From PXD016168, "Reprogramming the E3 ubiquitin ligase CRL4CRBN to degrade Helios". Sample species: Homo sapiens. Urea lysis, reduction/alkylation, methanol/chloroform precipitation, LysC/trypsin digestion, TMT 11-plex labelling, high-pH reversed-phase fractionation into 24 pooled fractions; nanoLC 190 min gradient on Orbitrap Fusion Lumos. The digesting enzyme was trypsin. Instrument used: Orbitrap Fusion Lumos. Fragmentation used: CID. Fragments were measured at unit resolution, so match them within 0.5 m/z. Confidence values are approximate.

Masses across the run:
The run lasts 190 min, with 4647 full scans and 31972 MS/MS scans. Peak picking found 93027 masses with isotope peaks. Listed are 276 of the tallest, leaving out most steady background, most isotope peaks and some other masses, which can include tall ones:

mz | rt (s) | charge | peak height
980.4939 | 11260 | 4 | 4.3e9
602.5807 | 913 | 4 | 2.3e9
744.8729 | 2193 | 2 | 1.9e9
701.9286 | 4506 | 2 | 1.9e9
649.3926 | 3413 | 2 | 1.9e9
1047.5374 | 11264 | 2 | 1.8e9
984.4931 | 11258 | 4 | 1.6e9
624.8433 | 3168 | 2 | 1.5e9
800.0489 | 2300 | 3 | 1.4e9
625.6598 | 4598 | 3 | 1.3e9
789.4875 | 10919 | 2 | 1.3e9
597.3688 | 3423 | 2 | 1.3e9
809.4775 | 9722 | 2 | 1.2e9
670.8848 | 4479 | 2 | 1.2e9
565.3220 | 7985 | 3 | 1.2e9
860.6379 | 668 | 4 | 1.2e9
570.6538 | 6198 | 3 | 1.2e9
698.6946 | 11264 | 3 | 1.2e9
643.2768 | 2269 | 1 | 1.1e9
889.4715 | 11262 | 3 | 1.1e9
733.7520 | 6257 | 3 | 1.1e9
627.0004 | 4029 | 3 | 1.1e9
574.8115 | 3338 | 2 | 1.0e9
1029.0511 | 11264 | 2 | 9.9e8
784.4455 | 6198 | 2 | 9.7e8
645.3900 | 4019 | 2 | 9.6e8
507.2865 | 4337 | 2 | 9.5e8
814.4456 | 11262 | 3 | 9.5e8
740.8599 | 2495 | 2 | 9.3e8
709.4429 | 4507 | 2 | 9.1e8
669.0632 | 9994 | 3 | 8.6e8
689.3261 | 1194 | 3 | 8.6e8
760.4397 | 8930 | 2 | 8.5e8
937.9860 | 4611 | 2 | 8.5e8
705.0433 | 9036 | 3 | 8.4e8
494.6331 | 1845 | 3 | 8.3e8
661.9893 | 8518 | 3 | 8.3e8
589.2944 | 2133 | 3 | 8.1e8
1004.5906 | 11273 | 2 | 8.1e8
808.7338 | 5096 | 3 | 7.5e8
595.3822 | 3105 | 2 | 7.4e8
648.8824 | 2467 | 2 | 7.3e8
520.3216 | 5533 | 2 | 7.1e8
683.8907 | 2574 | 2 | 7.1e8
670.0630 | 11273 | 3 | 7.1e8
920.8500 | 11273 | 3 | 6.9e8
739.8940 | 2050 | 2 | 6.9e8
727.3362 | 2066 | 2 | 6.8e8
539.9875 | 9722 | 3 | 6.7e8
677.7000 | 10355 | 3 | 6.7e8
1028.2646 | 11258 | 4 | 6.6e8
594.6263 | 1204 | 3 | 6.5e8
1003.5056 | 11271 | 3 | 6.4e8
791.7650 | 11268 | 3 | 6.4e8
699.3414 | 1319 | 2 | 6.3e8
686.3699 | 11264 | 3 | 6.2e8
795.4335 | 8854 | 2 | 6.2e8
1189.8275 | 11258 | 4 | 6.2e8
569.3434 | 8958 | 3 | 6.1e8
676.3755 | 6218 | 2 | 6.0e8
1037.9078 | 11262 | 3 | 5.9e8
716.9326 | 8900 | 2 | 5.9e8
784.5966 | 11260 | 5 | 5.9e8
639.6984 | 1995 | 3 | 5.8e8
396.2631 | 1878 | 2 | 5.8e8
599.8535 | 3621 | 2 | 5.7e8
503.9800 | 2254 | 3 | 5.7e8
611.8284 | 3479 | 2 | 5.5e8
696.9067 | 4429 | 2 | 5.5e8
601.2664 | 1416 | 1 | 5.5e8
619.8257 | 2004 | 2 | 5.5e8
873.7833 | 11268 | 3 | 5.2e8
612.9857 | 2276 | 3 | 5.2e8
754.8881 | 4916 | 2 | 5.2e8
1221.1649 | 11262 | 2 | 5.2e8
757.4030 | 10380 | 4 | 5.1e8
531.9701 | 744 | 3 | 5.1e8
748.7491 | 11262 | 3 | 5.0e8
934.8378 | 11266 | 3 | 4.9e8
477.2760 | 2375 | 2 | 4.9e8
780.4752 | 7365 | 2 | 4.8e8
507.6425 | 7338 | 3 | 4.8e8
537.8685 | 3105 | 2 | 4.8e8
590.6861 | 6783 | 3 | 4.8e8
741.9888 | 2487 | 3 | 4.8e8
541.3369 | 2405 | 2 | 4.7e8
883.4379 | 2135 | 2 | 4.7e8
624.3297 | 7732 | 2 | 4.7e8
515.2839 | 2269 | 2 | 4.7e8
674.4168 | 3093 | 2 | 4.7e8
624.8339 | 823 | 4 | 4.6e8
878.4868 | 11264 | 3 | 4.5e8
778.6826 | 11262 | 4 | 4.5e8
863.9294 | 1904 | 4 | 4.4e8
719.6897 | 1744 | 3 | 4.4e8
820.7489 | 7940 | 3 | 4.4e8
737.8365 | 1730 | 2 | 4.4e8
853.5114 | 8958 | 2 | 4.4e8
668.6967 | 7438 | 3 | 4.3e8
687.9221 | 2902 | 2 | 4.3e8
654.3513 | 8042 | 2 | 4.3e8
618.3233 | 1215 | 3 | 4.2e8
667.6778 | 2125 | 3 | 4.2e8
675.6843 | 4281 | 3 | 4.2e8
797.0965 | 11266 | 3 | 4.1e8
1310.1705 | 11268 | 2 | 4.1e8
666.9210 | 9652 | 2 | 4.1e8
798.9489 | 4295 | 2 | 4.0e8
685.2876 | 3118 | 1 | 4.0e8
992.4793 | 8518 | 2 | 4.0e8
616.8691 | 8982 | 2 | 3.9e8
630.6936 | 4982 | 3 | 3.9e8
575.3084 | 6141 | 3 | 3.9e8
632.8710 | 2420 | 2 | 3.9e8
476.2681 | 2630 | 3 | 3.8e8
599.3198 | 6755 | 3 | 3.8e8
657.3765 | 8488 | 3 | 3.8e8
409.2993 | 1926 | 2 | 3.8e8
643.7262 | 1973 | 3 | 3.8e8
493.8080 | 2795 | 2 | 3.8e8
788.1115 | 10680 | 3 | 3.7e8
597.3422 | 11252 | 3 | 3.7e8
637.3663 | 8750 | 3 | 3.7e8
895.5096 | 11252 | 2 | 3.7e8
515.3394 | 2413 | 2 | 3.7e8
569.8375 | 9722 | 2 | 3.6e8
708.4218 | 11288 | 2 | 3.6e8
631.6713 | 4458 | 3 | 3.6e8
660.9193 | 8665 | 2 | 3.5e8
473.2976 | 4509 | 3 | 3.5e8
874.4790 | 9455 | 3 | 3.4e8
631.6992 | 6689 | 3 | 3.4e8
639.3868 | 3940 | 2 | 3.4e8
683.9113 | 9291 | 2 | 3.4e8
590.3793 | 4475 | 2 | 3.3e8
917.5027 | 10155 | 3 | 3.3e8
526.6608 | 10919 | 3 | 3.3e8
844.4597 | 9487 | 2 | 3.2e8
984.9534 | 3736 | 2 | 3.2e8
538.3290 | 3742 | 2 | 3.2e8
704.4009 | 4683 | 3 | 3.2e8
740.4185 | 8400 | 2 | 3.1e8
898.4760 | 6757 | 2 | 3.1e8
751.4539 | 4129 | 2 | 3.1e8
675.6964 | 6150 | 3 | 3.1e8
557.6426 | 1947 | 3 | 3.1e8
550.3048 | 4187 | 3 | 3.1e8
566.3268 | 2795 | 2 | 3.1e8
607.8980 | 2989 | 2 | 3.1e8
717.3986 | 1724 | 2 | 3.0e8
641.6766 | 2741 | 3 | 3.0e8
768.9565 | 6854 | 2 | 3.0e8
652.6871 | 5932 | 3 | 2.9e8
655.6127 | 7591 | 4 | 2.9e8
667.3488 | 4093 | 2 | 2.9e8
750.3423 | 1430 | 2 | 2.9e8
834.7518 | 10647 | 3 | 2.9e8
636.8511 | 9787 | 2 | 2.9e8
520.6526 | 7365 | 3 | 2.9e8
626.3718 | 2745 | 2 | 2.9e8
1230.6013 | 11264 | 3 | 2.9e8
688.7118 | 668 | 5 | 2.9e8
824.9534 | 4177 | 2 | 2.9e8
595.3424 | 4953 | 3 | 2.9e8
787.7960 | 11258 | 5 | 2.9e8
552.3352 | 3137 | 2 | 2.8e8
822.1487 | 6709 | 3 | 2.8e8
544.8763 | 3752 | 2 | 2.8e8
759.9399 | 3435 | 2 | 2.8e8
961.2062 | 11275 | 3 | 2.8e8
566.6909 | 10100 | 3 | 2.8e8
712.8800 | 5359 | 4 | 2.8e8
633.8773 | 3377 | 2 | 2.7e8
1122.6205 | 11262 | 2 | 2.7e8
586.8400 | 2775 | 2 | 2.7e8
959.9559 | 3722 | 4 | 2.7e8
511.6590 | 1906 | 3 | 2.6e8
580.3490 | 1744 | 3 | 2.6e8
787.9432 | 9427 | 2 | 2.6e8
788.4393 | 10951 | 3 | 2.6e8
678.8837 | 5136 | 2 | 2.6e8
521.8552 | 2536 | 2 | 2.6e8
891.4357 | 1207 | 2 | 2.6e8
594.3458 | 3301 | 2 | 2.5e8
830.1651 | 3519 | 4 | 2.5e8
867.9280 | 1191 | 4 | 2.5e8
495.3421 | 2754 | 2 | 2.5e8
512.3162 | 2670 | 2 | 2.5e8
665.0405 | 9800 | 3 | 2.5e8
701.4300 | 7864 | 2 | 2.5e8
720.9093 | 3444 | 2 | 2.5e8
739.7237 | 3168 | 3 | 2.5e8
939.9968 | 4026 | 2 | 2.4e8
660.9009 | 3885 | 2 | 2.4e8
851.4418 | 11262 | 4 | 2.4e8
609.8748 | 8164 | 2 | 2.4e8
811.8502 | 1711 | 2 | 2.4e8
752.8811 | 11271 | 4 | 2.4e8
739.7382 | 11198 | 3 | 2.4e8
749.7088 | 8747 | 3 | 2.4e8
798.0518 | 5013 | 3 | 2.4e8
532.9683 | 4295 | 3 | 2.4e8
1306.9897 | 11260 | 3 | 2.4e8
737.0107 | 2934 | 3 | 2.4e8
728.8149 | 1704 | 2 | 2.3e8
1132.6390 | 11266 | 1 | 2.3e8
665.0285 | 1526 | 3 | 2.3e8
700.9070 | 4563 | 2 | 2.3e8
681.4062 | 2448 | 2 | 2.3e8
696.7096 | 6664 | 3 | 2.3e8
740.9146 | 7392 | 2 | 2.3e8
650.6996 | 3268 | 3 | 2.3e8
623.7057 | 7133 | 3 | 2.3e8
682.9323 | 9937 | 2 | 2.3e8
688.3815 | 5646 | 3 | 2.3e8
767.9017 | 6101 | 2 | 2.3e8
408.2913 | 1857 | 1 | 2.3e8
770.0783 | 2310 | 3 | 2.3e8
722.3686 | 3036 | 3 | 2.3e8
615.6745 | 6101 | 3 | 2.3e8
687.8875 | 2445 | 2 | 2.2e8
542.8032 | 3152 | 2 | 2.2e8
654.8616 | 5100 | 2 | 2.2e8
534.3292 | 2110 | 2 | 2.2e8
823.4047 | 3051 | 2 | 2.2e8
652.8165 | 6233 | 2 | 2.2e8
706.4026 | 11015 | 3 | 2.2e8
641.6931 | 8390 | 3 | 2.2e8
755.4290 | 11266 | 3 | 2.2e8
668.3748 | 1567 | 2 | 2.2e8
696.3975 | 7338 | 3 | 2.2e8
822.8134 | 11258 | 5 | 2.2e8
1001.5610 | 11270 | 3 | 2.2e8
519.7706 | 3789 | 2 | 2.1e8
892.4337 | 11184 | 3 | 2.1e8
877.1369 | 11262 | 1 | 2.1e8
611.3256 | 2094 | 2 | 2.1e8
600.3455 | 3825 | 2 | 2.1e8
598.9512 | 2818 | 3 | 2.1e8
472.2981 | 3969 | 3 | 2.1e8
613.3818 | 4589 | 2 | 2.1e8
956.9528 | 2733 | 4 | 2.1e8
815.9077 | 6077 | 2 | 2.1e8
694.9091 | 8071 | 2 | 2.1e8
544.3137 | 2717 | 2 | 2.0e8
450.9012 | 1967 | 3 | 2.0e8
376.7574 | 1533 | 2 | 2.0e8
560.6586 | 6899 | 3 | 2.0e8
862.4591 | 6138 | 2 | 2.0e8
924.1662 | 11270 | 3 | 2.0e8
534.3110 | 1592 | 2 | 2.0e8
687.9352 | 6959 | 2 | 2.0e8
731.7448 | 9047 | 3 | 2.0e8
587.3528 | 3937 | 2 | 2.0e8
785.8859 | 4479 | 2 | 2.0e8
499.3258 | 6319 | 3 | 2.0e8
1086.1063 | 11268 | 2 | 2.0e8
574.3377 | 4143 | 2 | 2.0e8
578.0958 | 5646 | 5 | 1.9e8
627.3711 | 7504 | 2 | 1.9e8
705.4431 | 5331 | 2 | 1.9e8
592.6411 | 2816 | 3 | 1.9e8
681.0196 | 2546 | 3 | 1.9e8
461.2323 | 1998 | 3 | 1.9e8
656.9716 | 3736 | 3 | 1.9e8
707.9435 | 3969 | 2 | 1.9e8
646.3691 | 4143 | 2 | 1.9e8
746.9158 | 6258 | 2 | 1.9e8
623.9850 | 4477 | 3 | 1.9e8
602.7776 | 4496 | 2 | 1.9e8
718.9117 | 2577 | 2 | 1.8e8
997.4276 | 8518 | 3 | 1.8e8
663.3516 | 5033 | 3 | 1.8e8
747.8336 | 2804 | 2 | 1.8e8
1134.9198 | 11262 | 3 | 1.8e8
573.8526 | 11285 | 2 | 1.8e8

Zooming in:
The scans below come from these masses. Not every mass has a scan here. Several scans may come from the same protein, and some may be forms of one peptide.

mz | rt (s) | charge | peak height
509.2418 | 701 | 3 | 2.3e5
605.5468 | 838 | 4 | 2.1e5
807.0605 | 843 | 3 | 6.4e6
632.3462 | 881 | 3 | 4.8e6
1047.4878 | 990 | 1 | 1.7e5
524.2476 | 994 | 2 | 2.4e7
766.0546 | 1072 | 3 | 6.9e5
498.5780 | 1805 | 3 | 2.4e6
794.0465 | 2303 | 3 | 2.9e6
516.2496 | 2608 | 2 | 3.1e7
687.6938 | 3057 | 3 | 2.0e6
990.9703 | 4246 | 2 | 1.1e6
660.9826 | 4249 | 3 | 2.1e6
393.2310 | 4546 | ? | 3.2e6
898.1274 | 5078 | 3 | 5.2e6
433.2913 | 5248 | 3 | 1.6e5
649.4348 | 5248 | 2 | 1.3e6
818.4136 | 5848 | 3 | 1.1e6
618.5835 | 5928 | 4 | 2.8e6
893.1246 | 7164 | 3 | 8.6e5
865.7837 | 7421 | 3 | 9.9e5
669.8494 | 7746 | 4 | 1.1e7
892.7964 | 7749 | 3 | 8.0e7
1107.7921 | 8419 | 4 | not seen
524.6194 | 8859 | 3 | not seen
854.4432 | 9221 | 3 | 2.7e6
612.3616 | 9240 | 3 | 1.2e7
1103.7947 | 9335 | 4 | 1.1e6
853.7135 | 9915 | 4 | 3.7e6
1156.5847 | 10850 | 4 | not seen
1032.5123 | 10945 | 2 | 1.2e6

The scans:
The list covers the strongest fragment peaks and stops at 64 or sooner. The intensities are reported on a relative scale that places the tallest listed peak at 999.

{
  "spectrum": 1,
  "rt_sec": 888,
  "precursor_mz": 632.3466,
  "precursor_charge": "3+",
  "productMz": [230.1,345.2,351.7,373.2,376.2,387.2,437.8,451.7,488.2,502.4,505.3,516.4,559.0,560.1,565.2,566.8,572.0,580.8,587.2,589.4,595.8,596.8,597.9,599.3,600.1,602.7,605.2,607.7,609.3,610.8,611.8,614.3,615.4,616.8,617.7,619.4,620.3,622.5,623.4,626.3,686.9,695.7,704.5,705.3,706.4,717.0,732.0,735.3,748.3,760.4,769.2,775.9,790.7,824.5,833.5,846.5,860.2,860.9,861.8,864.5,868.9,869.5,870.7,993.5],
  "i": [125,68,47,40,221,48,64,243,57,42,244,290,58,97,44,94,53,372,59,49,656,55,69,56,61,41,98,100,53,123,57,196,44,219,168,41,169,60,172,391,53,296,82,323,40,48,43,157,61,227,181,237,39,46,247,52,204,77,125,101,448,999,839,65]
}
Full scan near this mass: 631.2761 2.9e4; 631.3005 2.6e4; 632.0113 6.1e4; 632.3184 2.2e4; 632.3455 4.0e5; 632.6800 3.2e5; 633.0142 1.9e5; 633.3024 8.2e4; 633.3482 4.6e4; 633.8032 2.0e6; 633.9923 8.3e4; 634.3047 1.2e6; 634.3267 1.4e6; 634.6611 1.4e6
Best hit: (+229.16)-DK(+229.16)AEEETEEK(+229.16) (very strong)
Protein: Ubiquitin carboxyl-terminal hydrolase 16 (USP16, Q9Y5T5)
What each peak is: 626.3 precursor-H2O³⁺; 580.8 b6²⁺; 695.7 b8²⁺; 516.4 b5²⁺; 505.3 y2; 451.7 b4²⁺; 775.9 y9²⁺; 760.4 b9²⁺; 376.2 y1; 735.3 y4; 864.5 y5; 345.2 b1; 993.5 y6; 387.2 b3²⁺; 351.7 b2²⁺

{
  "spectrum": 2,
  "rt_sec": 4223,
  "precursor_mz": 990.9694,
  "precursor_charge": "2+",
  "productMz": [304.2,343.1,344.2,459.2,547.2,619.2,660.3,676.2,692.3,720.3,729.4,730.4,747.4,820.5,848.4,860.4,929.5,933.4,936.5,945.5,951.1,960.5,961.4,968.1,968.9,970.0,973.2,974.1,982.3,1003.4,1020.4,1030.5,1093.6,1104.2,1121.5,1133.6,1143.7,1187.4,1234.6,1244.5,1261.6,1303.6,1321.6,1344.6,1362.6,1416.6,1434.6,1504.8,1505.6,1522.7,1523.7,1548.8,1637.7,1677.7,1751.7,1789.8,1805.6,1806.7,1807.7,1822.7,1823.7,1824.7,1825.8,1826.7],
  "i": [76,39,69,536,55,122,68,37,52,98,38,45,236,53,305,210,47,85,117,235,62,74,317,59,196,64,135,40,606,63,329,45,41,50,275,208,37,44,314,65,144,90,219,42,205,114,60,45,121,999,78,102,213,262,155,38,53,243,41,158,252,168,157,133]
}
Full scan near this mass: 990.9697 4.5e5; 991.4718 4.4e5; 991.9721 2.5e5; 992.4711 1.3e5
Best hit: (+229.16)-NDC(+57.02)TQLC(+57.02)LSLNEER (very strong)
Protein: Leucine zipper protein 1 (LUZP1, Q86V48)
What each peak is: 1522.7 y12; 982.3 precursor-H2O²⁺; 459.2 b2; 1020.4 y8; 961.4 b6; 1234.6 b8; 848.4 b5; 1121.5 b7; 1677.7 b12; 1806.7 b13; 747.4 y6; 1321.6 b9; 1637.7 y13; 860.4 y7; 1133.6 y9; 1362.6 y11; 1261.6 y10; 619.2 b3; 1505.6 y12-NH3; 1416.6 b10-H2O; 1548.8 b11; 720.3 b4; 1303.6 b9-H2O; 933.4 a6; 1523.7 y12 M+1; 304.2 y2; 344.2 b1; 660.3 y5; 1244.5 y10-NH3; 1003.4 y8-NH3; 1434.6 b10; 547.2 y4; 820.5 a5; 692.3 a4; 730.4 y6-NH3; 1344.6 y11-H2O; 1807.7 b13 M+1; 729.4 y6-H2O; 1789.8 b13-NH3

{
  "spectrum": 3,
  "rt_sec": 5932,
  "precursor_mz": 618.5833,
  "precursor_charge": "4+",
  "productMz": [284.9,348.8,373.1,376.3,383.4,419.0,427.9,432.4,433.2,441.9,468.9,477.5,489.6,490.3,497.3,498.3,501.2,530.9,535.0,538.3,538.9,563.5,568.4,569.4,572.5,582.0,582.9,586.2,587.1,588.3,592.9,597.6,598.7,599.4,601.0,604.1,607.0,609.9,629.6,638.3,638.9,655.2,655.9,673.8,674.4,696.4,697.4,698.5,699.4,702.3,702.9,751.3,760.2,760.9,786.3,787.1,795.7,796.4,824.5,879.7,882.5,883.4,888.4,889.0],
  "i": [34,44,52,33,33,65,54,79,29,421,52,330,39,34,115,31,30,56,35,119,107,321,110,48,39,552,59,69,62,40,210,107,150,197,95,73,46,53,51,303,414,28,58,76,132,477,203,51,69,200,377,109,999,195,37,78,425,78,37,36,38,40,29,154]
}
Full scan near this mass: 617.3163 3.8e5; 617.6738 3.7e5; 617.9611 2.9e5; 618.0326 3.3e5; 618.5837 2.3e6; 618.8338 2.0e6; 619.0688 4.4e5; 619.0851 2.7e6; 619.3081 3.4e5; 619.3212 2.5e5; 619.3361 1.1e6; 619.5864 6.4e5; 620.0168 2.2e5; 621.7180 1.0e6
Best hit: (+229.16)-GPIAQWADGAISPN(+0.98)GHRPQLR (strong)
Protein: WASH complex subunit 2A (WASHC2A, Q641Q2) (or a close relative)
What each peak is: 760.2 y14²⁺; 582.0 y10²⁺; 696.4 b5; 795.7 y15²⁺; 477.5 b7²⁺; 563.5 b9²⁺; 638.3 y11²⁺; 592.9 y16³⁺; 697.4 b5 M+1; 702.3 y13²⁺; 598.7 b10²⁺; 538.3 y9²⁺; 497.3 b3; 568.4 b4; 569.4 b4 M+1; 882.5 b6; 498.3 b3 M+1

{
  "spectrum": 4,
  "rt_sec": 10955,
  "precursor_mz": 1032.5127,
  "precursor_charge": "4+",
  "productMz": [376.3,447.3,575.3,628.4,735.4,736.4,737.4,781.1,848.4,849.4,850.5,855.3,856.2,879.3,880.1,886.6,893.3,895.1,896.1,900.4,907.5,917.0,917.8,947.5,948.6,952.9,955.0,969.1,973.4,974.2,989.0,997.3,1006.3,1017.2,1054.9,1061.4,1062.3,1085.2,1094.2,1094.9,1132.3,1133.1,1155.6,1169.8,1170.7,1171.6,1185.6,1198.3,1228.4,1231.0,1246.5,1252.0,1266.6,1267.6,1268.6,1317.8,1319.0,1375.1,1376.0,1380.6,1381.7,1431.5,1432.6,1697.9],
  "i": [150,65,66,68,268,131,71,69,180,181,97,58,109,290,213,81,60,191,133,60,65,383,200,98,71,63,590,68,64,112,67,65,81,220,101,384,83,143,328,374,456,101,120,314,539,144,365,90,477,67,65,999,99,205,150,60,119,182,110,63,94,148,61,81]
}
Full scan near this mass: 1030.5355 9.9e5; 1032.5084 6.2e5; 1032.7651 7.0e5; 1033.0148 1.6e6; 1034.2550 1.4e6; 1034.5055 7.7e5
Best hit: no confident match

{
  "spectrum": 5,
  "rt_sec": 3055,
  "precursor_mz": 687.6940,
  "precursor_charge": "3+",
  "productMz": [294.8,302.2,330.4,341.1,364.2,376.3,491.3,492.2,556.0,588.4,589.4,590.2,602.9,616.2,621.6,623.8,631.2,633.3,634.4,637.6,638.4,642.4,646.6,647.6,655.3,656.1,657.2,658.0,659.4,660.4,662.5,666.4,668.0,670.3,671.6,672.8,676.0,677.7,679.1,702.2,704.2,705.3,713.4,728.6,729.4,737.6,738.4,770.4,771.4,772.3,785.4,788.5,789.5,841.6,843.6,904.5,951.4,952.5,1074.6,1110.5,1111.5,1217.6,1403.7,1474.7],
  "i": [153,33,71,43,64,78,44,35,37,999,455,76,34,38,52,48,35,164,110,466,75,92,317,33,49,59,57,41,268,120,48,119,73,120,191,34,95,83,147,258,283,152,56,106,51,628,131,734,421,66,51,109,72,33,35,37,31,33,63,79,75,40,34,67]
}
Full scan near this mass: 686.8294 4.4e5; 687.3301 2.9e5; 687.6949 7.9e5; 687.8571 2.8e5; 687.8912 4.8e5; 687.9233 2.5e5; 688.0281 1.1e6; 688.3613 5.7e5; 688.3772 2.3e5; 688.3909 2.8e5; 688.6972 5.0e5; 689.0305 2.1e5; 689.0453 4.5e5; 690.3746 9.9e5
Best hit: (+229.16)-LNNAQPDQYEAPDK(+229.16) (very strong)
Protein: Transportin-1 (TNPO1, Q92973)
What each peak is: 588.4 y3; 770.4 b5; 737.6 b11²⁺; 637.6 b9²⁺; 589.4 y3 M+1; 771.4 b5 M+1; 646.6 y9²⁺; 659.4 y4; 702.2 b10²⁺; 294.8 y3²⁺; 660.4 y4 M+1; 788.5 y5; 728.6 b11-H2O²⁺; 642.4 b4; 1110.5 b8; 376.3 y1; 789.5 y5 M+1; 330.4 y4²⁺; 491.3 y2; 556.0 b8²⁺; 843.6 b13²⁺; 951.4 y6

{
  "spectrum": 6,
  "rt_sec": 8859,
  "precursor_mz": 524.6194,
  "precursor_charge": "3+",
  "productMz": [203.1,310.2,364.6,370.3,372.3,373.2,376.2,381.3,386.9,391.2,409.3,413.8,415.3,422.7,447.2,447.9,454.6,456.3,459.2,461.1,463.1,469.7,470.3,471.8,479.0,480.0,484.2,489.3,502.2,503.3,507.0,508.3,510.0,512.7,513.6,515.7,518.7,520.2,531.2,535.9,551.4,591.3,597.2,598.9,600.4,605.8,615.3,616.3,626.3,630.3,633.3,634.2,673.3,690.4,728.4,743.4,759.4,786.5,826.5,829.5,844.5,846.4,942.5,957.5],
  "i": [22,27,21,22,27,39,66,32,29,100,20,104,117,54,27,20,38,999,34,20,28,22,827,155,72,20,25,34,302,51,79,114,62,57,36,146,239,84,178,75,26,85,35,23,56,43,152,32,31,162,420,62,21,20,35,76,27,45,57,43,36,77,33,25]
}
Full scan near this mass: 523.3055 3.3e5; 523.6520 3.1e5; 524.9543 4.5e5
Best hit: unidentified

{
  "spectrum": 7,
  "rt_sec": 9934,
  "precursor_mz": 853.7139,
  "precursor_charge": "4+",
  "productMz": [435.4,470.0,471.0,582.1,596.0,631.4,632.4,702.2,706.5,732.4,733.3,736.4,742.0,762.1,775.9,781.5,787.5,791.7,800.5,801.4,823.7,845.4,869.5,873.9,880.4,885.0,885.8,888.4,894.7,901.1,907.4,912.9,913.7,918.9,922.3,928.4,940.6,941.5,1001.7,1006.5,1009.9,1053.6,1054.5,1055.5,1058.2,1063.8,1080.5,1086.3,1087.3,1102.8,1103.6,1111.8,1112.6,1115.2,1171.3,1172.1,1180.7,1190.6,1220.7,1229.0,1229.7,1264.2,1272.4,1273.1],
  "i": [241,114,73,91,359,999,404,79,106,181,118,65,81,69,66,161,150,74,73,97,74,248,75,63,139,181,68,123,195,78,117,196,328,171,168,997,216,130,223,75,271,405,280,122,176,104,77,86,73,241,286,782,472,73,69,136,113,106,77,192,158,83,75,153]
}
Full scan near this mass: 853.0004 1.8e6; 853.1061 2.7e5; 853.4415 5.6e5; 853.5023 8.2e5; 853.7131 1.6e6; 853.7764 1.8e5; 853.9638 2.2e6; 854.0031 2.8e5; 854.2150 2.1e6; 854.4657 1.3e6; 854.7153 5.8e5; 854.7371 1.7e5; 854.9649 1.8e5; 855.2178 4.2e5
Best hit: (+229.16)-NLNLNAALHPDEINIEILNDSHTPGTK(+229.16) (very strong)
Protein: Ubiquitin carboxyl-terminal hydrolase 16 (USP16, Q9Y5T5)
What each peak is: 631.4 y4; 1111.8 y18²⁺; 1053.6 b8; 632.4 y4 M+1; 596.0 b9²⁺; 1054.5 b8 M+1; 435.4 y6²⁺ or b6²⁺; 940.6 b7; 1229.0 b20²⁺; 885.0 y14²⁺; 732.4 y5; 880.4 b14²⁺; 941.5 b7 M+1; 706.5 y11²⁺; 1190.6 b9; 702.2 b11²⁺

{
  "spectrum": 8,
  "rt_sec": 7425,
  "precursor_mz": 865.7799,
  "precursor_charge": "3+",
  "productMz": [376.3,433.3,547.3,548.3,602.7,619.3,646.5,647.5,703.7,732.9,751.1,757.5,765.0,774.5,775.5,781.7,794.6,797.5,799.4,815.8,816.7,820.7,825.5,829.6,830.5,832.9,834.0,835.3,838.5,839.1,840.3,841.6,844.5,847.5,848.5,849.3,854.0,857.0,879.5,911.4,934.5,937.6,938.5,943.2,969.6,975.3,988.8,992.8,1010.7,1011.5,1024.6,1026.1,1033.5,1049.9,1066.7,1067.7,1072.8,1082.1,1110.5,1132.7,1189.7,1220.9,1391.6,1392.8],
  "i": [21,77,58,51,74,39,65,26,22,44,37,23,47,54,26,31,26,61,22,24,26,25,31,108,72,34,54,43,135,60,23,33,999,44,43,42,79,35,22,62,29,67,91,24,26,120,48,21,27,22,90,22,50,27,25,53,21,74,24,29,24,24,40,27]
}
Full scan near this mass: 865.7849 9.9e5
Best hit: (+229.16)-EM(+15.99)IPFAVVGSDHEYQVN(+0.98)GK(+229.16) (strong); alternatively (+229.16)-EM(+15.99)IPFAVVGSDHEYQ(+0.98)VNGK(+229.16) (very weak)
The doubt is over which residue is modified.
Protein: Septin-9 (SEPTIN9, Q9UHD8)
What each peak is under the best match: 975.3 b15²⁺; 829.6 b13²⁺; 938.5 y6; 1024.6 b16²⁺; 433.3 y2; 1082.1 b17²⁺; 1067.7 y7; 1033.5 b7; 765.0 b12²⁺; 1391.6 b11; 619.3 b3; 934.5 b6; 1132.7 b8; 1392.8 b11 M+1; 1189.7 b9; 376.3 y1

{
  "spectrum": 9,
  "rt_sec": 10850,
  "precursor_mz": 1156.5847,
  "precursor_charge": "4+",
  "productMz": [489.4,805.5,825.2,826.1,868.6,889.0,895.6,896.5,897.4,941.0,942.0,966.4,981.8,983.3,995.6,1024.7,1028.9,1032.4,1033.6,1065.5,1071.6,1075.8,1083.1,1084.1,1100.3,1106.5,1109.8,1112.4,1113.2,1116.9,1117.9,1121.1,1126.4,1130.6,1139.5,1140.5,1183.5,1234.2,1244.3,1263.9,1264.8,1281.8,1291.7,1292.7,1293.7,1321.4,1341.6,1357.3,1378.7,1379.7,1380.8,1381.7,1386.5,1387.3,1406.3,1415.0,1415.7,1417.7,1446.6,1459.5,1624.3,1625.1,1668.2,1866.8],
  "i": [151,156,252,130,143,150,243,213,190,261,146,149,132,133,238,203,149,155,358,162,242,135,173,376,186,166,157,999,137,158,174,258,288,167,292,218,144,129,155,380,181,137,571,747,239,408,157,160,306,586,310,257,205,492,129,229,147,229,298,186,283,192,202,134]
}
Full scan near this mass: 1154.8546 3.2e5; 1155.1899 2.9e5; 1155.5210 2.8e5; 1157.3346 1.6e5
Best hit: (+229.16)-TAQALAQLAAQHSQSGST(-18.01)TTSSWDMGSTTQSPSLVQYDLK(+229.16) (very weak); alternatively (+229.16)-TAQALAQLAAQHSQSGS(-18.01)TTTSSWDMGSTTQSPSLVQYDLK(+229.16) (very weak); alternatively (+229.16)-TAQALAQLAAQHSQSGSTT(-18.01)TSSWDMGSTTQSPSLVQYDLK(+229.16) (very weak)
The doubt is over which residue is modified.
Protein: Ubiquitin-associated protein 2-like (UBAP2L, Q14157), if the peptide is right
What each peak is under the best match: 1291.7 y9; 1378.7 y10; 1126.4 b21²⁺; 825.2 b14²⁺; 895.6 y5; 1415.0 b26²⁺; 1386.5 b25²⁺; 1083.1 b20²⁺; 1032.4 b19²⁺; 489.4 y2; 868.6 b15²⁺; 981.8 b18²⁺

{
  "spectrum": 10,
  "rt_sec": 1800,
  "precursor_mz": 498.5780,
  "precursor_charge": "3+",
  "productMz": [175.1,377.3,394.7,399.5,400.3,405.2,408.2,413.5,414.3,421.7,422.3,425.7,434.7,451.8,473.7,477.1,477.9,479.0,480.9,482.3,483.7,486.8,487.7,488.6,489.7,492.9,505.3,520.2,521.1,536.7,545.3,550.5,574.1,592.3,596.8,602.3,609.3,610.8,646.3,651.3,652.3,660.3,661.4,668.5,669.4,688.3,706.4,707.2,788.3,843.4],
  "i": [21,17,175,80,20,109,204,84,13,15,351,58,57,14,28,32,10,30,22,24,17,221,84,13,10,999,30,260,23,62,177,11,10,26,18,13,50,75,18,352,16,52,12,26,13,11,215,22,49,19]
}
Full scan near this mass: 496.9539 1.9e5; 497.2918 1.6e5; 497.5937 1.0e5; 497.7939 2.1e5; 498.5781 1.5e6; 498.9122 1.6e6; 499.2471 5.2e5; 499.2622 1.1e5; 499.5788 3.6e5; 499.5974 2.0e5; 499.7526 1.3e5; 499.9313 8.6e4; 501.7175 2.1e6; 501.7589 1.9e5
Best hit: (+229.16)-FQSNHMDMVR (very strong)
Protein: 5-formyltetrahydrofolate cyclo-ligase (MTHFS, P49914)
What each peak is: 492.9 precursor-H2O³⁺; 651.3 y5; 422.3 b5²⁺; 520.2 y4; 706.4 b4; 545.3 b7²⁺; 394.7 y6²⁺; 405.2 y3; 413.5 b5-H2O²⁺; 610.8 b8²⁺; 660.3 b9²⁺; 788.3 y6; 505.3 b2; 592.3 b3; 521.1 y4 M+1; 707.2 b4 M+1; 175.1 y1; 843.4 b5; 652.3 y5 M+1

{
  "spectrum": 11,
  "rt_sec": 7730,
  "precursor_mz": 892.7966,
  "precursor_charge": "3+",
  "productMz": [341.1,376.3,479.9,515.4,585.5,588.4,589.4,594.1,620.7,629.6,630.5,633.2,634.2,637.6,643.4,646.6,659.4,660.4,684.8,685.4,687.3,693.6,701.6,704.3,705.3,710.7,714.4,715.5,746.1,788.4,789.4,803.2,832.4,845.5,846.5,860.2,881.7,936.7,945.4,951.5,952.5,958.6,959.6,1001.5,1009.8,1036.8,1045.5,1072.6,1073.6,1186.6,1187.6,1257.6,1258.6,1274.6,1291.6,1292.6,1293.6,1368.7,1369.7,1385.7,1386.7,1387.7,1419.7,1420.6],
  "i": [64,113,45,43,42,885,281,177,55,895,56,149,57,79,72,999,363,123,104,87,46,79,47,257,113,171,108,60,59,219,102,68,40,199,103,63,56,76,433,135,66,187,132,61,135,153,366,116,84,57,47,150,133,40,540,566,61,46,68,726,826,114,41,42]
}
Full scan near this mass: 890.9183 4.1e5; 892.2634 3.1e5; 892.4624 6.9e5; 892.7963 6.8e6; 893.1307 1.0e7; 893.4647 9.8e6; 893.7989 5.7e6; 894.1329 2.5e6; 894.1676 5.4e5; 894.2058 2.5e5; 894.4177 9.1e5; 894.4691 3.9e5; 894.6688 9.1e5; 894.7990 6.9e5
Relative to scan 5, this peptide measures about 615.31 Da heavier. Shared peaks include that scan's y1, y3, y4, y5, y6 and y9²⁺. Shifted by that mass, divided by the ion's charge: that scan's b4 to 1257.6 (b10 here), b5 to 1385.7 (b11 here), b9²⁺ to 945.4 (b15²⁺ here), b10²⁺ to 1009.8 (b16²⁺ here), b11²⁺ to 1045.5 (b17²⁺ here).
Best hit: (+229.16)-TLAQAMLNNAQPDQYEAPDK(+229.16) (very strong)
Protein: Transportin-1 (TNPO1, Q92973)
What each peak is: 646.6 y9²⁺; 629.6 b10²⁺; 588.4 y3; 1385.7 b11; 1291.6 y9; 945.4 b15²⁺; 1045.5 b17²⁺; 659.4 y4; 589.4 y3 M+1; 788.4 y5; 845.5 b6; 958.6 b7; 710.7 y10²⁺; 1257.6 b10; 1009.8 b16²⁺; 951.5 y6; 1258.6 b10 M+1; 959.6 b7 M+1; 660.4 y4 M+1; 1072.6 b8; 376.3 y1; 714.4 b5; 846.5 b6 M+1; 789.4 y5 M+1; 1073.6 b8 M+1; 693.6 b11²⁺; 643.4 b4; 803.2 y12²⁺; 952.5 y6 M+1; 860.2 y13²⁺; 715.5 b5 M+1; 746.1 y11²⁺; 1186.6 b9; 1187.6 b9 M+1; 1368.7 b11-NH3; 515.4 b3; 1420.6 y10 M+1; 1419.7 y10; 1274.6 y9-NH3

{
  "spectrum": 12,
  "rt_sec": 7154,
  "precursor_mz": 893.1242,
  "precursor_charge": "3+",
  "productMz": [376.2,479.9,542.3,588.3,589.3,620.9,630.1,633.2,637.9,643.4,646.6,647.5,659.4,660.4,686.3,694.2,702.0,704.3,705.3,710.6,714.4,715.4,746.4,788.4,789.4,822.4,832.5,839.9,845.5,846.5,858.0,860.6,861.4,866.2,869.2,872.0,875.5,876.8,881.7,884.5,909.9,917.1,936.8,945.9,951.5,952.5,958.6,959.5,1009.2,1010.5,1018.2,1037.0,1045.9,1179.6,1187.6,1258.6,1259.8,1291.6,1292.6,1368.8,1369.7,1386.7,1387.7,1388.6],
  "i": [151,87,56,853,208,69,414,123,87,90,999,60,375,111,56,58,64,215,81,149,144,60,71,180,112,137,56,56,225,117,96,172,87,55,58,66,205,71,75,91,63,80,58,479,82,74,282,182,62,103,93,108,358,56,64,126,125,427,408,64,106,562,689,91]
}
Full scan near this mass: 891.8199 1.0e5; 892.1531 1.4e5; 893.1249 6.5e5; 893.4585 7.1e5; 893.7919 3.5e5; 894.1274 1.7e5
Against scan 11, the neutral mass is about 0.98 Da heavier. Shared peaks include scan 11's y3, y4, y5, y6, y9, y9²⁺, y10²⁺ and y13²⁺.
Best hit: (+229.16)-TLAQAMLNN(+0.98)AQPDQYEAPDK(+229.16) (weak); alternatively (+229.16)-TLAQAMLN(+0.98)NAQPDQYEAPDK(+229.16) (weak)
The doubt is over which residue is modified.
Protein: Transportin-1 (TNPO1, Q92973)
What each peak is under the best match: 646.6 y9²⁺; 588.3 y3; 1386.7 b11; 945.9 b15²⁺; 1291.6 y9; 630.1 b10²⁺; 1292.6 y9 M+1; 659.4 y4; 1045.9 b17²⁺; 958.6 b7; 845.5 b6; 589.3 y3 M+1; 959.5 b7 M+1; 788.4 y5; 860.6 y13²⁺; 376.2 y1; 710.6 y10²⁺; 714.4 b5; 1258.6 b10; 1259.8 b10 M+1; 846.5 b6 M+1; 789.4 y5 M+1; 660.4 y4 M+1; 1369.7 b11-NH3; 1018.2 y16²⁺; 643.4 b4; 479.9 b7²⁺; 951.5 y6; 917.1 y14²⁺; 620.9 b10-H2O²⁺; 1368.8 b11-H2O; 1187.6 b9; 715.4 b5 M+1

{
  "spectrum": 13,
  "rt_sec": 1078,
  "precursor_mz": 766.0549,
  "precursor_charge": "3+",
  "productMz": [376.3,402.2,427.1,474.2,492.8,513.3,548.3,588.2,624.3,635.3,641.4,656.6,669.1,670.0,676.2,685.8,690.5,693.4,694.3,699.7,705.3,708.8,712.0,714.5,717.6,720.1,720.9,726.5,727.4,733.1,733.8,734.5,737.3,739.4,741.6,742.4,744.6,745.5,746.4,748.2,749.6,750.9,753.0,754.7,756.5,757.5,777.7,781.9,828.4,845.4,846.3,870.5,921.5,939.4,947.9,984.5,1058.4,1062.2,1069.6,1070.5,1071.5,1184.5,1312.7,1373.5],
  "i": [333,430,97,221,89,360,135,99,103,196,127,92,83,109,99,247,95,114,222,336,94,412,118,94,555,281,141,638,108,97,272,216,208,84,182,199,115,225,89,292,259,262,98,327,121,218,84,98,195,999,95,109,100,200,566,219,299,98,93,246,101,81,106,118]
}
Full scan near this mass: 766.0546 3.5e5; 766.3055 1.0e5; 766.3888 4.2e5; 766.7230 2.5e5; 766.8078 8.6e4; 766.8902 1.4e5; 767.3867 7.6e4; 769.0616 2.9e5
Best hit: (+229.16)-GN(+0.98)WEQPQNQNQTQHK(+229.16) (very strong)
Protein: Ubiquitin-associated protein 2-like (UBAP2L, Q14157)
What each peak is: 845.4 b5; 726.5 y10²⁺; 947.9 y13²⁺; 402.2 b2; 513.3 y2; 376.3 y1; 1070.5 b7; 984.5 y6; 742.4 y4; 828.4 b12²⁺ or b5-NH3; 641.4 y3; 870.5 y5; 1312.7 b9; 1071.5 b7 M+1; 588.2 b3; 846.3 b5 M+1; 492.8 y6²⁺; 1184.5 b8

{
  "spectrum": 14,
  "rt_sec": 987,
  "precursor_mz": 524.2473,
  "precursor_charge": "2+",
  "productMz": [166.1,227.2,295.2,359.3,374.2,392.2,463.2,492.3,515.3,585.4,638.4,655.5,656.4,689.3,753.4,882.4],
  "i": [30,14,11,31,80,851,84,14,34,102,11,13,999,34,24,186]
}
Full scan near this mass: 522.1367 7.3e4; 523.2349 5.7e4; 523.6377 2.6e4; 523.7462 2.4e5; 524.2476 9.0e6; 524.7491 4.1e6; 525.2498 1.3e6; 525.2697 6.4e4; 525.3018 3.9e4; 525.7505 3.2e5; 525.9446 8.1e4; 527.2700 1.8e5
Best hit: (+229.16)-EPEAPEM(+15.99) (very strong)
Protein: Septin-9 (SEPTIN9, Q9UHD8)
What each peak is: 656.4 b4; 392.2 y3; 882.4 b6; 585.4 b3; 463.2 y4; 374.2 y3-H2O; 689.3 y6; 515.3 precursor-H2O²⁺; 359.3 b1; 166.1 y1; 753.4 b5; 295.2 y2; 638.4 b4-H2O

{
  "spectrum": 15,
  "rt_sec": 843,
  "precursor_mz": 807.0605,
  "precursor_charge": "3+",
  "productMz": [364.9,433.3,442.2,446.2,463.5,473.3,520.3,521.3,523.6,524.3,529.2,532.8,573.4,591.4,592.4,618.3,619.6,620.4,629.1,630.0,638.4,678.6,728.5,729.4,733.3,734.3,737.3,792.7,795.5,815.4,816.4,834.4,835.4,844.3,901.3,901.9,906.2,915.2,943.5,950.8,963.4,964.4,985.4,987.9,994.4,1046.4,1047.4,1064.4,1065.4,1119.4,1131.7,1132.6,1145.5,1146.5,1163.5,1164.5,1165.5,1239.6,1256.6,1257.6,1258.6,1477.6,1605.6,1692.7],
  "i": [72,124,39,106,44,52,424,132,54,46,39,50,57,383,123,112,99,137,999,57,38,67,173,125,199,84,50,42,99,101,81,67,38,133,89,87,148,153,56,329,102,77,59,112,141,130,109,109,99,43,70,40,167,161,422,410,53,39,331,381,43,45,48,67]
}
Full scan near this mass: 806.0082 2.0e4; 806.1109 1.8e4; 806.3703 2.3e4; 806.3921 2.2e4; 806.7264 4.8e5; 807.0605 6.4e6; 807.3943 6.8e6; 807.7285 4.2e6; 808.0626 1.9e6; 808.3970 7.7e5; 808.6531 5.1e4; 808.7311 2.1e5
Best hit: (+229.16)-TDGDDTETVPSEQSHASGK(+229.16) (very strong)
Protein: Ribosome quality control complex subunit TCF25 (TCF25, Q9BQ70)
What each peak is: 629.1 y10²⁺; 520.3 y3; 1163.5 b9; 591.4 y4; 1256.6 y10; 950.8 b16²⁺; 733.3 b5; 728.5 y5; 1145.5 b9-H2O; 915.2 b15²⁺; 994.4 b17²⁺; 844.3 y14²⁺; 521.3 y3 M+1; 1046.4 b8-H2O; 433.3 y2; 592.4 y4 M+1; 987.9 y17²⁺; 618.3 b4; 1064.4 b8; 1047.4 b8-H2O M+1; 446.2 b2; 963.4 b7; 815.4 y6; 901.3 y15²⁺; 734.3 b5 M+1; 964.4 b7 M+1; 364.9 y5²⁺; 834.4 b6; 678.6 y11²⁺; 943.5 y7; 1239.6 y10-NH3; 529.2 y13³⁺; 835.4 b6 M+1

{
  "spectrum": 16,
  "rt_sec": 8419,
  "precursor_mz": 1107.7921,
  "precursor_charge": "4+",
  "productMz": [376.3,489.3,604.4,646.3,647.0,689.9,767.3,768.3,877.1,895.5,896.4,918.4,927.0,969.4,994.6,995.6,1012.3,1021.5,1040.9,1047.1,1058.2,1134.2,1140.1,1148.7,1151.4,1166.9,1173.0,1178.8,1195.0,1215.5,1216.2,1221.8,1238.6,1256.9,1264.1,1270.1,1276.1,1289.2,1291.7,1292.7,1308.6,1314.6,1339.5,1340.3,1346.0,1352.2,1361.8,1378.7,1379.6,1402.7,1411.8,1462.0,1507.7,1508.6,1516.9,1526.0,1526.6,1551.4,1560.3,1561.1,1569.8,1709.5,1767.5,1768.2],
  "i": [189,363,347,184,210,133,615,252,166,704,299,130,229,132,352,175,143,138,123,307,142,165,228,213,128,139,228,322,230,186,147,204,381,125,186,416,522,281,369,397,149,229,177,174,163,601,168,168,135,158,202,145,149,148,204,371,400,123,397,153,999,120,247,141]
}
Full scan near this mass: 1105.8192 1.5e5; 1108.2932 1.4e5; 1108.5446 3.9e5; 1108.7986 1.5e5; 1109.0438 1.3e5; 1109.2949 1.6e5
Best hit: TAQALAQLAAQHSQSGSTTTSSWDM(+15.99)GSTTQSPSLVQYDLK(+229.16) (strong)
Protein: Ubiquitin-associated protein 2-like (UBAP2L, Q14157)
What each peak is: 895.5 y5; 767.3 y4; 1560.3 b31-H2O²⁺ or y27-H2O²⁺; 1526.0 b30²⁺; 1291.7 b13 or y9; 489.3 y2; 994.6 y6; 604.4 y3; 896.4 y5 M+1; 768.3 y4 M+1; 1767.5 b35²⁺; 927.0 b19²⁺ or y15²⁺; 1148.7 b23-H2O²⁺; 1516.9 b30-H2O²⁺; 376.3 y1; 1215.5 b24²⁺; 646.3 b13²⁺ or y9²⁺; 1339.5 y22²⁺; 995.6 y6 M+1; 1378.7 y10; 1361.8 y10-NH3; 1462.0 y25²⁺ or b29²⁺; 1058.2 y17²⁺; 1021.5 b21²⁺; 1379.6 y10 M+1; 689.9 y10²⁺; 1151.4 y18²⁺

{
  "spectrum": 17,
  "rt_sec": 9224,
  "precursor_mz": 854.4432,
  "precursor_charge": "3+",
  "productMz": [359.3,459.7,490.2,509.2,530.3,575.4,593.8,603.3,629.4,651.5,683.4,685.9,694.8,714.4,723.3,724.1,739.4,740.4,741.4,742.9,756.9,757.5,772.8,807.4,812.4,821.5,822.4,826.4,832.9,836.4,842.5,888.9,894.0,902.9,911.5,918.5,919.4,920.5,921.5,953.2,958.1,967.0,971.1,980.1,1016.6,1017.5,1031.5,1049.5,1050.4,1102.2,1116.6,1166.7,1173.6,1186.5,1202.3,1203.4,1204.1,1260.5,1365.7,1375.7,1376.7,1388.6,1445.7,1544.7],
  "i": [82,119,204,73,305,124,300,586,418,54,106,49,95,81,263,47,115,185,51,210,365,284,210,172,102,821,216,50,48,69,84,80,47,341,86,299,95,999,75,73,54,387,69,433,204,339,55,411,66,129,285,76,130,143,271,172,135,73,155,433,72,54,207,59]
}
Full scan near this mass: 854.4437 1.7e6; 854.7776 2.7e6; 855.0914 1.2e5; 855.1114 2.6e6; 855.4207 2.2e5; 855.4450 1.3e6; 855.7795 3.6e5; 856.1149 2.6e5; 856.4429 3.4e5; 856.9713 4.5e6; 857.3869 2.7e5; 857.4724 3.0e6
Best hit: (+229.16)-EMIPFAVVGSDHEYQVN(-17.03)GK(+229.16) (moderate)
Protein: Septin-9 (SEPTIN9, Q9UHD8), if the peptide is right
What each peak is: 920.5 y6; 821.5 b13²⁺; 603.3 b3; 980.1 y16²⁺; 1375.7 b11; 629.4 y4; 1049.5 y7; 967.0 b15²⁺; 756.9 b12²⁺; 902.9 b14²⁺; 1017.5 b7; 530.3 y3; 593.8 y8²⁺; 918.5 b6; 1116.6 b8; 757.5 y5; 723.3 y11²⁺; 772.8 y12²⁺; 1445.7 y11; 1016.6 b16²⁺; 490.2 b2; 740.4 y5-NH3; 1186.5 y8; 1173.6 b9; 1102.2 y18²⁺; 459.7 b6²⁺; 739.4 y5-H2O; 683.4 b4-NH3; 812.4 b13-H2O²⁺; 919.4 b6 M+1; 694.8 y10²⁺; 359.3 b1; 714.4 y11-H2O²⁺; 921.5 y6 M+1; 1260.5 b10; 1376.7 b11 M+1; 971.1 y16-H2O²⁺; 1050.4 y7 M+1; 1544.7 y12; 1031.5 y7-H2O; 651.5 y9²⁺; 1388.6 y10; 958.1 b15-H2O²⁺; 741.4 y5-NH3 M+1; 894.0 b14-H2O²⁺

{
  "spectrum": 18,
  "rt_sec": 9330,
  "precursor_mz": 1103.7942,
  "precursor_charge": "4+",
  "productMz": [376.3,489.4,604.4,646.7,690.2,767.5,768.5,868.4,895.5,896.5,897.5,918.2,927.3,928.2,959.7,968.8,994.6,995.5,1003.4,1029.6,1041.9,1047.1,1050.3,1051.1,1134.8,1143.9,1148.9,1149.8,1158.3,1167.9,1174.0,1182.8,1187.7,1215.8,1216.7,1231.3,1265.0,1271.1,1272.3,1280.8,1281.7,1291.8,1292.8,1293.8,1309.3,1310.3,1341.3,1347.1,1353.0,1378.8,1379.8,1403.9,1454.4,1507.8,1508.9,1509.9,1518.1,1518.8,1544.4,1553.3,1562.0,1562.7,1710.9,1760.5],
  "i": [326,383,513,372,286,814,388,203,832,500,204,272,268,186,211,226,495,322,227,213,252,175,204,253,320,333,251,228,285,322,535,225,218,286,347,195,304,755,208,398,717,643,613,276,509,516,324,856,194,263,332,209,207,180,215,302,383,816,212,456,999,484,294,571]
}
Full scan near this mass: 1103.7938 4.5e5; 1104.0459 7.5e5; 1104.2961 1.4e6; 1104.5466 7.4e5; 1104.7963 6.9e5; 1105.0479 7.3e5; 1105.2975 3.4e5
Against scan 16, this peptide measures about 15.99 Da lighter. Shared peaks include scan 16's y1, y2, y3, y4, y5, y6, y10 and y10²⁺. Shifted by that mass, divided by the ion's charge: scan 16's b30²⁺ to 1518.1, y17²⁺ to 1050.3.
Best hit: TAQALAQLAAQHSQSGSTTTSSWDMGSTTQSPSLVQYDLK(+229.16) (strong)
Protein: Ubiquitin-associated protein 2-like (UBAP2L, Q14157)
What each peak is: 895.5 y5; 767.5 y4; 1291.8 y9; 1292.8 y9 M+1; 1310.3 y35³⁺; 604.4 y3; 1309.3 b26²⁺; 896.5 y5 M+1; 994.6 y6; 1280.8 y21²⁺ or b25²⁺; 768.5 y4 M+1; 1518.1 b30²⁺; 489.4 y2; 646.7 b13²⁺ or y9²⁺; 376.3 y1; 995.5 y6 M+1; 690.2 y10²⁺; 918.2 b19-H2O²⁺ or y15-H2O²⁺; 927.3 b19²⁺ or y15²⁺; 1378.8 y10; 968.8 b20-H2O²⁺; 1187.7 b12-NH3; 1508.9 b30-H2O²⁺; 1050.3 y17²⁺; 868.4 b9; 1353.0 b27²⁺

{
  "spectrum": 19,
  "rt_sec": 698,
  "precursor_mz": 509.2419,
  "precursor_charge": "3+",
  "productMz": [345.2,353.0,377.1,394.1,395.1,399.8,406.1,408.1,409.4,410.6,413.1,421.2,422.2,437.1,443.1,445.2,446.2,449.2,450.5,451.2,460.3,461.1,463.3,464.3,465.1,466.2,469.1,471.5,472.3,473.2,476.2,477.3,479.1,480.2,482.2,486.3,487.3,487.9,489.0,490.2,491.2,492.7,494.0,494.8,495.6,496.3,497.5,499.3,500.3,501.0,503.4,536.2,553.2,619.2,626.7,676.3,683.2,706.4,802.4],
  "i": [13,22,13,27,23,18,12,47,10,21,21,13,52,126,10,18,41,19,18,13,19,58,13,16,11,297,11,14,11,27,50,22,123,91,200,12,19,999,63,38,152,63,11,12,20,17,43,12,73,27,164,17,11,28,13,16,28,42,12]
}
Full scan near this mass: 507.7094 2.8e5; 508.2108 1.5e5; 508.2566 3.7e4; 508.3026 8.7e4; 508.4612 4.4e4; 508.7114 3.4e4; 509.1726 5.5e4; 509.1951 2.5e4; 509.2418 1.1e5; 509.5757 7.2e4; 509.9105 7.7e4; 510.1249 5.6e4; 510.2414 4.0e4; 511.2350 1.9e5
Against scan 10, the neutral mass is about 31.99 Da heavier. The peaks in common include scan 10's b4 and b5²⁺. Shifted by that mass: scan 10's y5 to 683.2.
Best hit: (+229.16)-FQSNHM(+15.99)DM(+15.99)VR (very strong)
Protein: 5-formyltetrahydrofolate cyclo-ligase (MTHFS, P49914)
What each peak is: 503.4 precursor-H2O³⁺; 422.2 b5²⁺; 706.4 b4; 683.2 y5

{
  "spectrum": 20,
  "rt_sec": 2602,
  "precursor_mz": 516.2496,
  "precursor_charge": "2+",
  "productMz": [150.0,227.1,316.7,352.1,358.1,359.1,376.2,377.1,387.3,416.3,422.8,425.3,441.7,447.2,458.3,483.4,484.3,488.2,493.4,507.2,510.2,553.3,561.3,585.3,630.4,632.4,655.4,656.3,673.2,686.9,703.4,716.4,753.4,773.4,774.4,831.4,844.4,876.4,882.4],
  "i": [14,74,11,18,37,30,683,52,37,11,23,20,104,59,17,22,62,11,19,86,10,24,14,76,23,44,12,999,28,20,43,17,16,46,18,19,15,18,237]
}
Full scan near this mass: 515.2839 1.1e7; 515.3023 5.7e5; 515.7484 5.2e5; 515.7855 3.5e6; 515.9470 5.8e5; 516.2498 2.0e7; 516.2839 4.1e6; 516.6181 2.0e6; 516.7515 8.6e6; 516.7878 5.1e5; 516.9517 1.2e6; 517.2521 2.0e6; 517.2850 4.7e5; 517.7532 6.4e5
Relative to scan 14, the neutral mass is about 16.00 Da lighter. Recurring here: that scan's b3, b4, b5 and b6. Moved by the same mass: scan 14's y1 to 150.0, y3 to 376.2, y4 to 447.2, y6 to 673.2.
Best hit: (+229.16)-EPEAPEM (strong)
Protein: Septin-9 (SEPTIN9, Q9UHD8)
What each peak is: 656.3 b4; 376.2 y3; 882.4 b6; 507.2 precursor-H2O²⁺; 585.3 b3; 447.2 y4; 377.1 y3 M+1; 358.1 y3-H2O; 673.2 y6; 753.4 b5; 150.0 y1

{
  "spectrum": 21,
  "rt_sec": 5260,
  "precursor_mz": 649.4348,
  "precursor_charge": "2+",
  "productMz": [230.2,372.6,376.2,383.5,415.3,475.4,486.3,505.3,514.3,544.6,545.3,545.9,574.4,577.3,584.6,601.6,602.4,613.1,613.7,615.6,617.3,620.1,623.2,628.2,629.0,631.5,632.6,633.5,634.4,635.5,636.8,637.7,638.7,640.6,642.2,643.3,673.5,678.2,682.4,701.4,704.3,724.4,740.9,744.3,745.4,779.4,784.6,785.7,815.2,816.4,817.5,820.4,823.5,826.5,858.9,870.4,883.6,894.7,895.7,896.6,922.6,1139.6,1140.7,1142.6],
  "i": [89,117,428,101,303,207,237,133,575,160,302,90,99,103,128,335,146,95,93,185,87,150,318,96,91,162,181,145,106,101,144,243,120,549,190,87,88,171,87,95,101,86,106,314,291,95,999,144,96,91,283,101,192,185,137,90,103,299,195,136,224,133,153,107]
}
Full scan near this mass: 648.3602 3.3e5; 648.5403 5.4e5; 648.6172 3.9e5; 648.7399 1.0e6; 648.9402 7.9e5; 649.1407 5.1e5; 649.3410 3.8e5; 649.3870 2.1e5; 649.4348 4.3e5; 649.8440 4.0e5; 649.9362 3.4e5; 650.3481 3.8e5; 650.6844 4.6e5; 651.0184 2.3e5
Best hit: (+229.16)-GQVPLVVK(+229.16) (very strong)
Protein: Cullin-associated NEDD8-dissociated protein 2 (CAND2, O75155)
What each peak is: 784.6 y5; 514.3 b3; 640.6 precursor-H2O²⁺; 376.2 y1; 415.3 b2; 486.3 a3; 922.6 b7; 475.4 y2; 823.5 b6; 785.7 y5 M+1; 883.6 y6; 574.4 y3; 724.4 b5

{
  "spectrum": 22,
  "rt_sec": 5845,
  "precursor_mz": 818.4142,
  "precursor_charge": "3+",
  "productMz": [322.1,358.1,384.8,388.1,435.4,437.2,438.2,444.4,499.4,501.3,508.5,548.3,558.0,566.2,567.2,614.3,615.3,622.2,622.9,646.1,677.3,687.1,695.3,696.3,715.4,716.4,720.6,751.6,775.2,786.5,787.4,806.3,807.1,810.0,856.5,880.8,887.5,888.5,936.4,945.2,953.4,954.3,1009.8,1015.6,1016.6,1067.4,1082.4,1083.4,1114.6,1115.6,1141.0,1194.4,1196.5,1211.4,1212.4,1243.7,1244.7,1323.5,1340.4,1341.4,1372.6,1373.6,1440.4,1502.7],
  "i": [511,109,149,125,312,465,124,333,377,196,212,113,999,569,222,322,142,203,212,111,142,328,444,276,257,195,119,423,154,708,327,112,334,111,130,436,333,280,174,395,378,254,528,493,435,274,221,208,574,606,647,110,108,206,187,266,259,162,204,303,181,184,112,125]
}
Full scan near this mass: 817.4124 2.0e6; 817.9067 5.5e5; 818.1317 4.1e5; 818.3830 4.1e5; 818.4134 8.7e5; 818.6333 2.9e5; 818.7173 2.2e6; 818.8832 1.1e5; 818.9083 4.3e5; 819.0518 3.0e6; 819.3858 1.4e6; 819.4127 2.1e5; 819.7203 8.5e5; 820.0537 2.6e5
Best hit: none found

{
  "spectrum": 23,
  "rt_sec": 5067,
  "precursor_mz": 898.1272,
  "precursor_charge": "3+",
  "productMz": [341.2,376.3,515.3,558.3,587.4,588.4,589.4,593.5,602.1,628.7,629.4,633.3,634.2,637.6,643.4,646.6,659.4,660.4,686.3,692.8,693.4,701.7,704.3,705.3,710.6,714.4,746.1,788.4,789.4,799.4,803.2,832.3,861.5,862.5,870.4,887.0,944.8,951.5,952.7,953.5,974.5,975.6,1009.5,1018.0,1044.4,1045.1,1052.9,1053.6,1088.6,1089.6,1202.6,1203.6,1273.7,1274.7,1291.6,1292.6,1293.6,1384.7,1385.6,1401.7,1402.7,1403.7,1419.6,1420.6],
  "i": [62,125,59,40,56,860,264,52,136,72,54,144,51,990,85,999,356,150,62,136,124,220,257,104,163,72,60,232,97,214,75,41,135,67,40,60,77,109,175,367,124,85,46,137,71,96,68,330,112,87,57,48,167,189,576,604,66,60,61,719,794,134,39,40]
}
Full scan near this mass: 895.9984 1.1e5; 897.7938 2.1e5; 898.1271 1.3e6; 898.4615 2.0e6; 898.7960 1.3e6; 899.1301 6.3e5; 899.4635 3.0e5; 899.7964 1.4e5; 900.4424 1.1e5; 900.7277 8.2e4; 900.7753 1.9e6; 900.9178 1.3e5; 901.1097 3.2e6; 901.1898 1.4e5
Against scan 11, the neutral mass is about 15.99 Da heavier. Recurring here: scan 11's y5, y6, y9, y9²⁺, y10, y10²⁺, y11²⁺ and y12²⁺. Shifted by that mass: that scan's b6 to 861.5, b7 to 974.5, b8 to 1088.6, b9 to 1202.6, b10 to 1273.7.
Best hit: (+229.16)-TLAQAM(+15.99)LNNAQPDQYEAPDK(+229.16) (very strong)
Protein: Transportin-1 (TNPO1, Q92973)
What each peak is: 646.6 y9²⁺; 637.6 b10²⁺; 588.4 y3; 1402.7 y10-NH3; 1401.7 b11; 1291.6 y9; 659.4 y4; 589.4 y3 M+1; 788.4 y5; 1274.7 y9-NH3; 1273.7 b10; 710.6 y10²⁺; 660.4 y4 M+1; 861.5 b6; 1403.7 y10-NH3 M+1; 376.3 y1; 974.5 b7; 1088.6 b8; 951.5 y6; 789.4 y5 M+1; 643.4 b4; 975.6 b7 M+1; 803.2 y12²⁺; 714.4 b5; 1385.6 b11-NH3 M+1; 1384.7 b11-NH3; 746.1 y11²⁺; 515.3 b3; 1202.6 b9; 1203.6 b9 M+1; 1420.6 y10 M+1; 1419.6 y10

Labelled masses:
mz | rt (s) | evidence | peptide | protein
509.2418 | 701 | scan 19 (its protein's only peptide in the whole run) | (+229.16)-FQSNHM(+15.99)DM(+15.99)VR | MTHFS (rests on one peptide)
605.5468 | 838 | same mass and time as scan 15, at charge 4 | (+229.16)-TDGDDTETVPSEQSHASGK(+229.16) | TCF25
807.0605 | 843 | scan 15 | (+229.16)-TDGDDTETVPSEQSHASGK(+229.16) | TCF25
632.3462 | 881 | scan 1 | (+229.16)-DK(+229.16)AEEETEEK(+229.16) | USP16
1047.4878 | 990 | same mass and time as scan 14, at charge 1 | (+229.16)-EPEAPEM(+15.99) | SEPTIN9
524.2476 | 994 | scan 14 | (+229.16)-EPEAPEM(+15.99) | SEPTIN9
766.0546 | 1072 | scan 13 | (+229.16)-GN(+0.98)WEQPQNQNQTQHK(+229.16) | UBAP2L
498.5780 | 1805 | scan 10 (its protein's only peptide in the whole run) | (+229.16)-FQSNHMDMVR | MTHFS (rests on one peptide)
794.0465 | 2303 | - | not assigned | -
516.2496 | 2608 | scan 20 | (+229.16)-EPEAPEM | SEPTIN9
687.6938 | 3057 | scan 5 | (+229.16)-LNNAQPDQYEAPDK(+229.16) | TNPO1
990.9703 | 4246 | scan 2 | (+229.16)-NDC(+57.02)TQLC(+57.02)LSLNEER | LUZP1
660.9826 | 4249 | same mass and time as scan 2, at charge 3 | (+229.16)-NDC(+57.02)TQLC(+57.02)LSLNEER | LUZP1
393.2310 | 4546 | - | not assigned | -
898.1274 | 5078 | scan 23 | (+229.16)-TLAQAM(+15.99)LNNAQPDQYEAPDK(+229.16) | TNPO1
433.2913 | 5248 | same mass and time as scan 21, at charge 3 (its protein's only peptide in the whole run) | (+229.16)-GQVPLVVK(+229.16) | CAND2 (rests on one peptide)
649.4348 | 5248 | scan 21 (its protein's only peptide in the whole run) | (+229.16)-GQVPLVVK(+229.16) | CAND2 (rests on one peptide)
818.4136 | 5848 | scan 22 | not assigned | -
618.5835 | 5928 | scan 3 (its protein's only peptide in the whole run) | (+229.16)-GPIAQWADGAISPN(+0.98)GHRPQLR | WASHC2A (or a close relative) (rests on one peptide)
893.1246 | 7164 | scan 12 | (+229.16)-TLAQAMLNN(+0.98)AQPDQYEAPDK(+229.16) (site uncertain) | TNPO1
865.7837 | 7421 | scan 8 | (+229.16)-EM(+15.99)IPFAVVGSDHEYQVN(+0.98)GK(+229.16) (site uncertain) | SEPTIN9
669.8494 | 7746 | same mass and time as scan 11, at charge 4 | (+229.16)-TLAQAMLNNAQPDQYEAPDK(+229.16) | TNPO1
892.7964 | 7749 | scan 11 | (+229.16)-TLAQAMLNNAQPDQYEAPDK(+229.16) | TNPO1
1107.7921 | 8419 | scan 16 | TAQALAQLAAQHSQSGSTTTSSWDM(+15.99)GSTTQSPSLVQYDLK(+229.16) | UBAP2L
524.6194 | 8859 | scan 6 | not assigned | -
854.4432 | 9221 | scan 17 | (+229.16)-EMIPFAVVGSDHEYQVN(-17.03)GK(+229.16) (uncertain) | SEPTIN9, if the peptide is right
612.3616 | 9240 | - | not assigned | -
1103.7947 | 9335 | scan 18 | TAQALAQLAAQHSQSGSTTTSSWDMGSTTQSPSLVQYDLK(+229.16) | UBAP2L
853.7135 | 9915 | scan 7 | (+229.16)-NLNLNAALHPDEINIEILNDSHTPGTK(+229.16) | USP16
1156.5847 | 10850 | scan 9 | (+229.16)-TAQALAQLAAQHSQSGST(-18.01)TTSSWDMGSTTQSPSLVQYDLK(+229.16) (only a guess) | UBAP2L, if the peptide is right
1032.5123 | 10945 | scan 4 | not assigned | -

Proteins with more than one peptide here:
- Scans 1 and 7: 2 peptides of Ubiquitin carboxyl-terminal hydrolase 16 (USP16, Q9Y5T5). These scans cover residues 59-68 and 578-604 of its 823 residues.
- Scans 5, 11, 12 and 23: 2 peptides of Transportin-1 (TNPO1, Q92973). These scans cover residues 627-646 of its 898 residues.
- Scans 8, 14 and 20: 2 peptides of Septin-9 (SEPTIN9, Q9UHD8). These scans cover residues 493-511 and 580-586 of its 586 residues. Scan 17 may belong here too.
- Scans 13, 16 and 18: 2 peptides of Ubiquitin-associated protein 2-like (UBAP2L, Q14157). These scans cover residues 12-26 and 368-407 of its 1087 residues. Scan 9 may belong here too.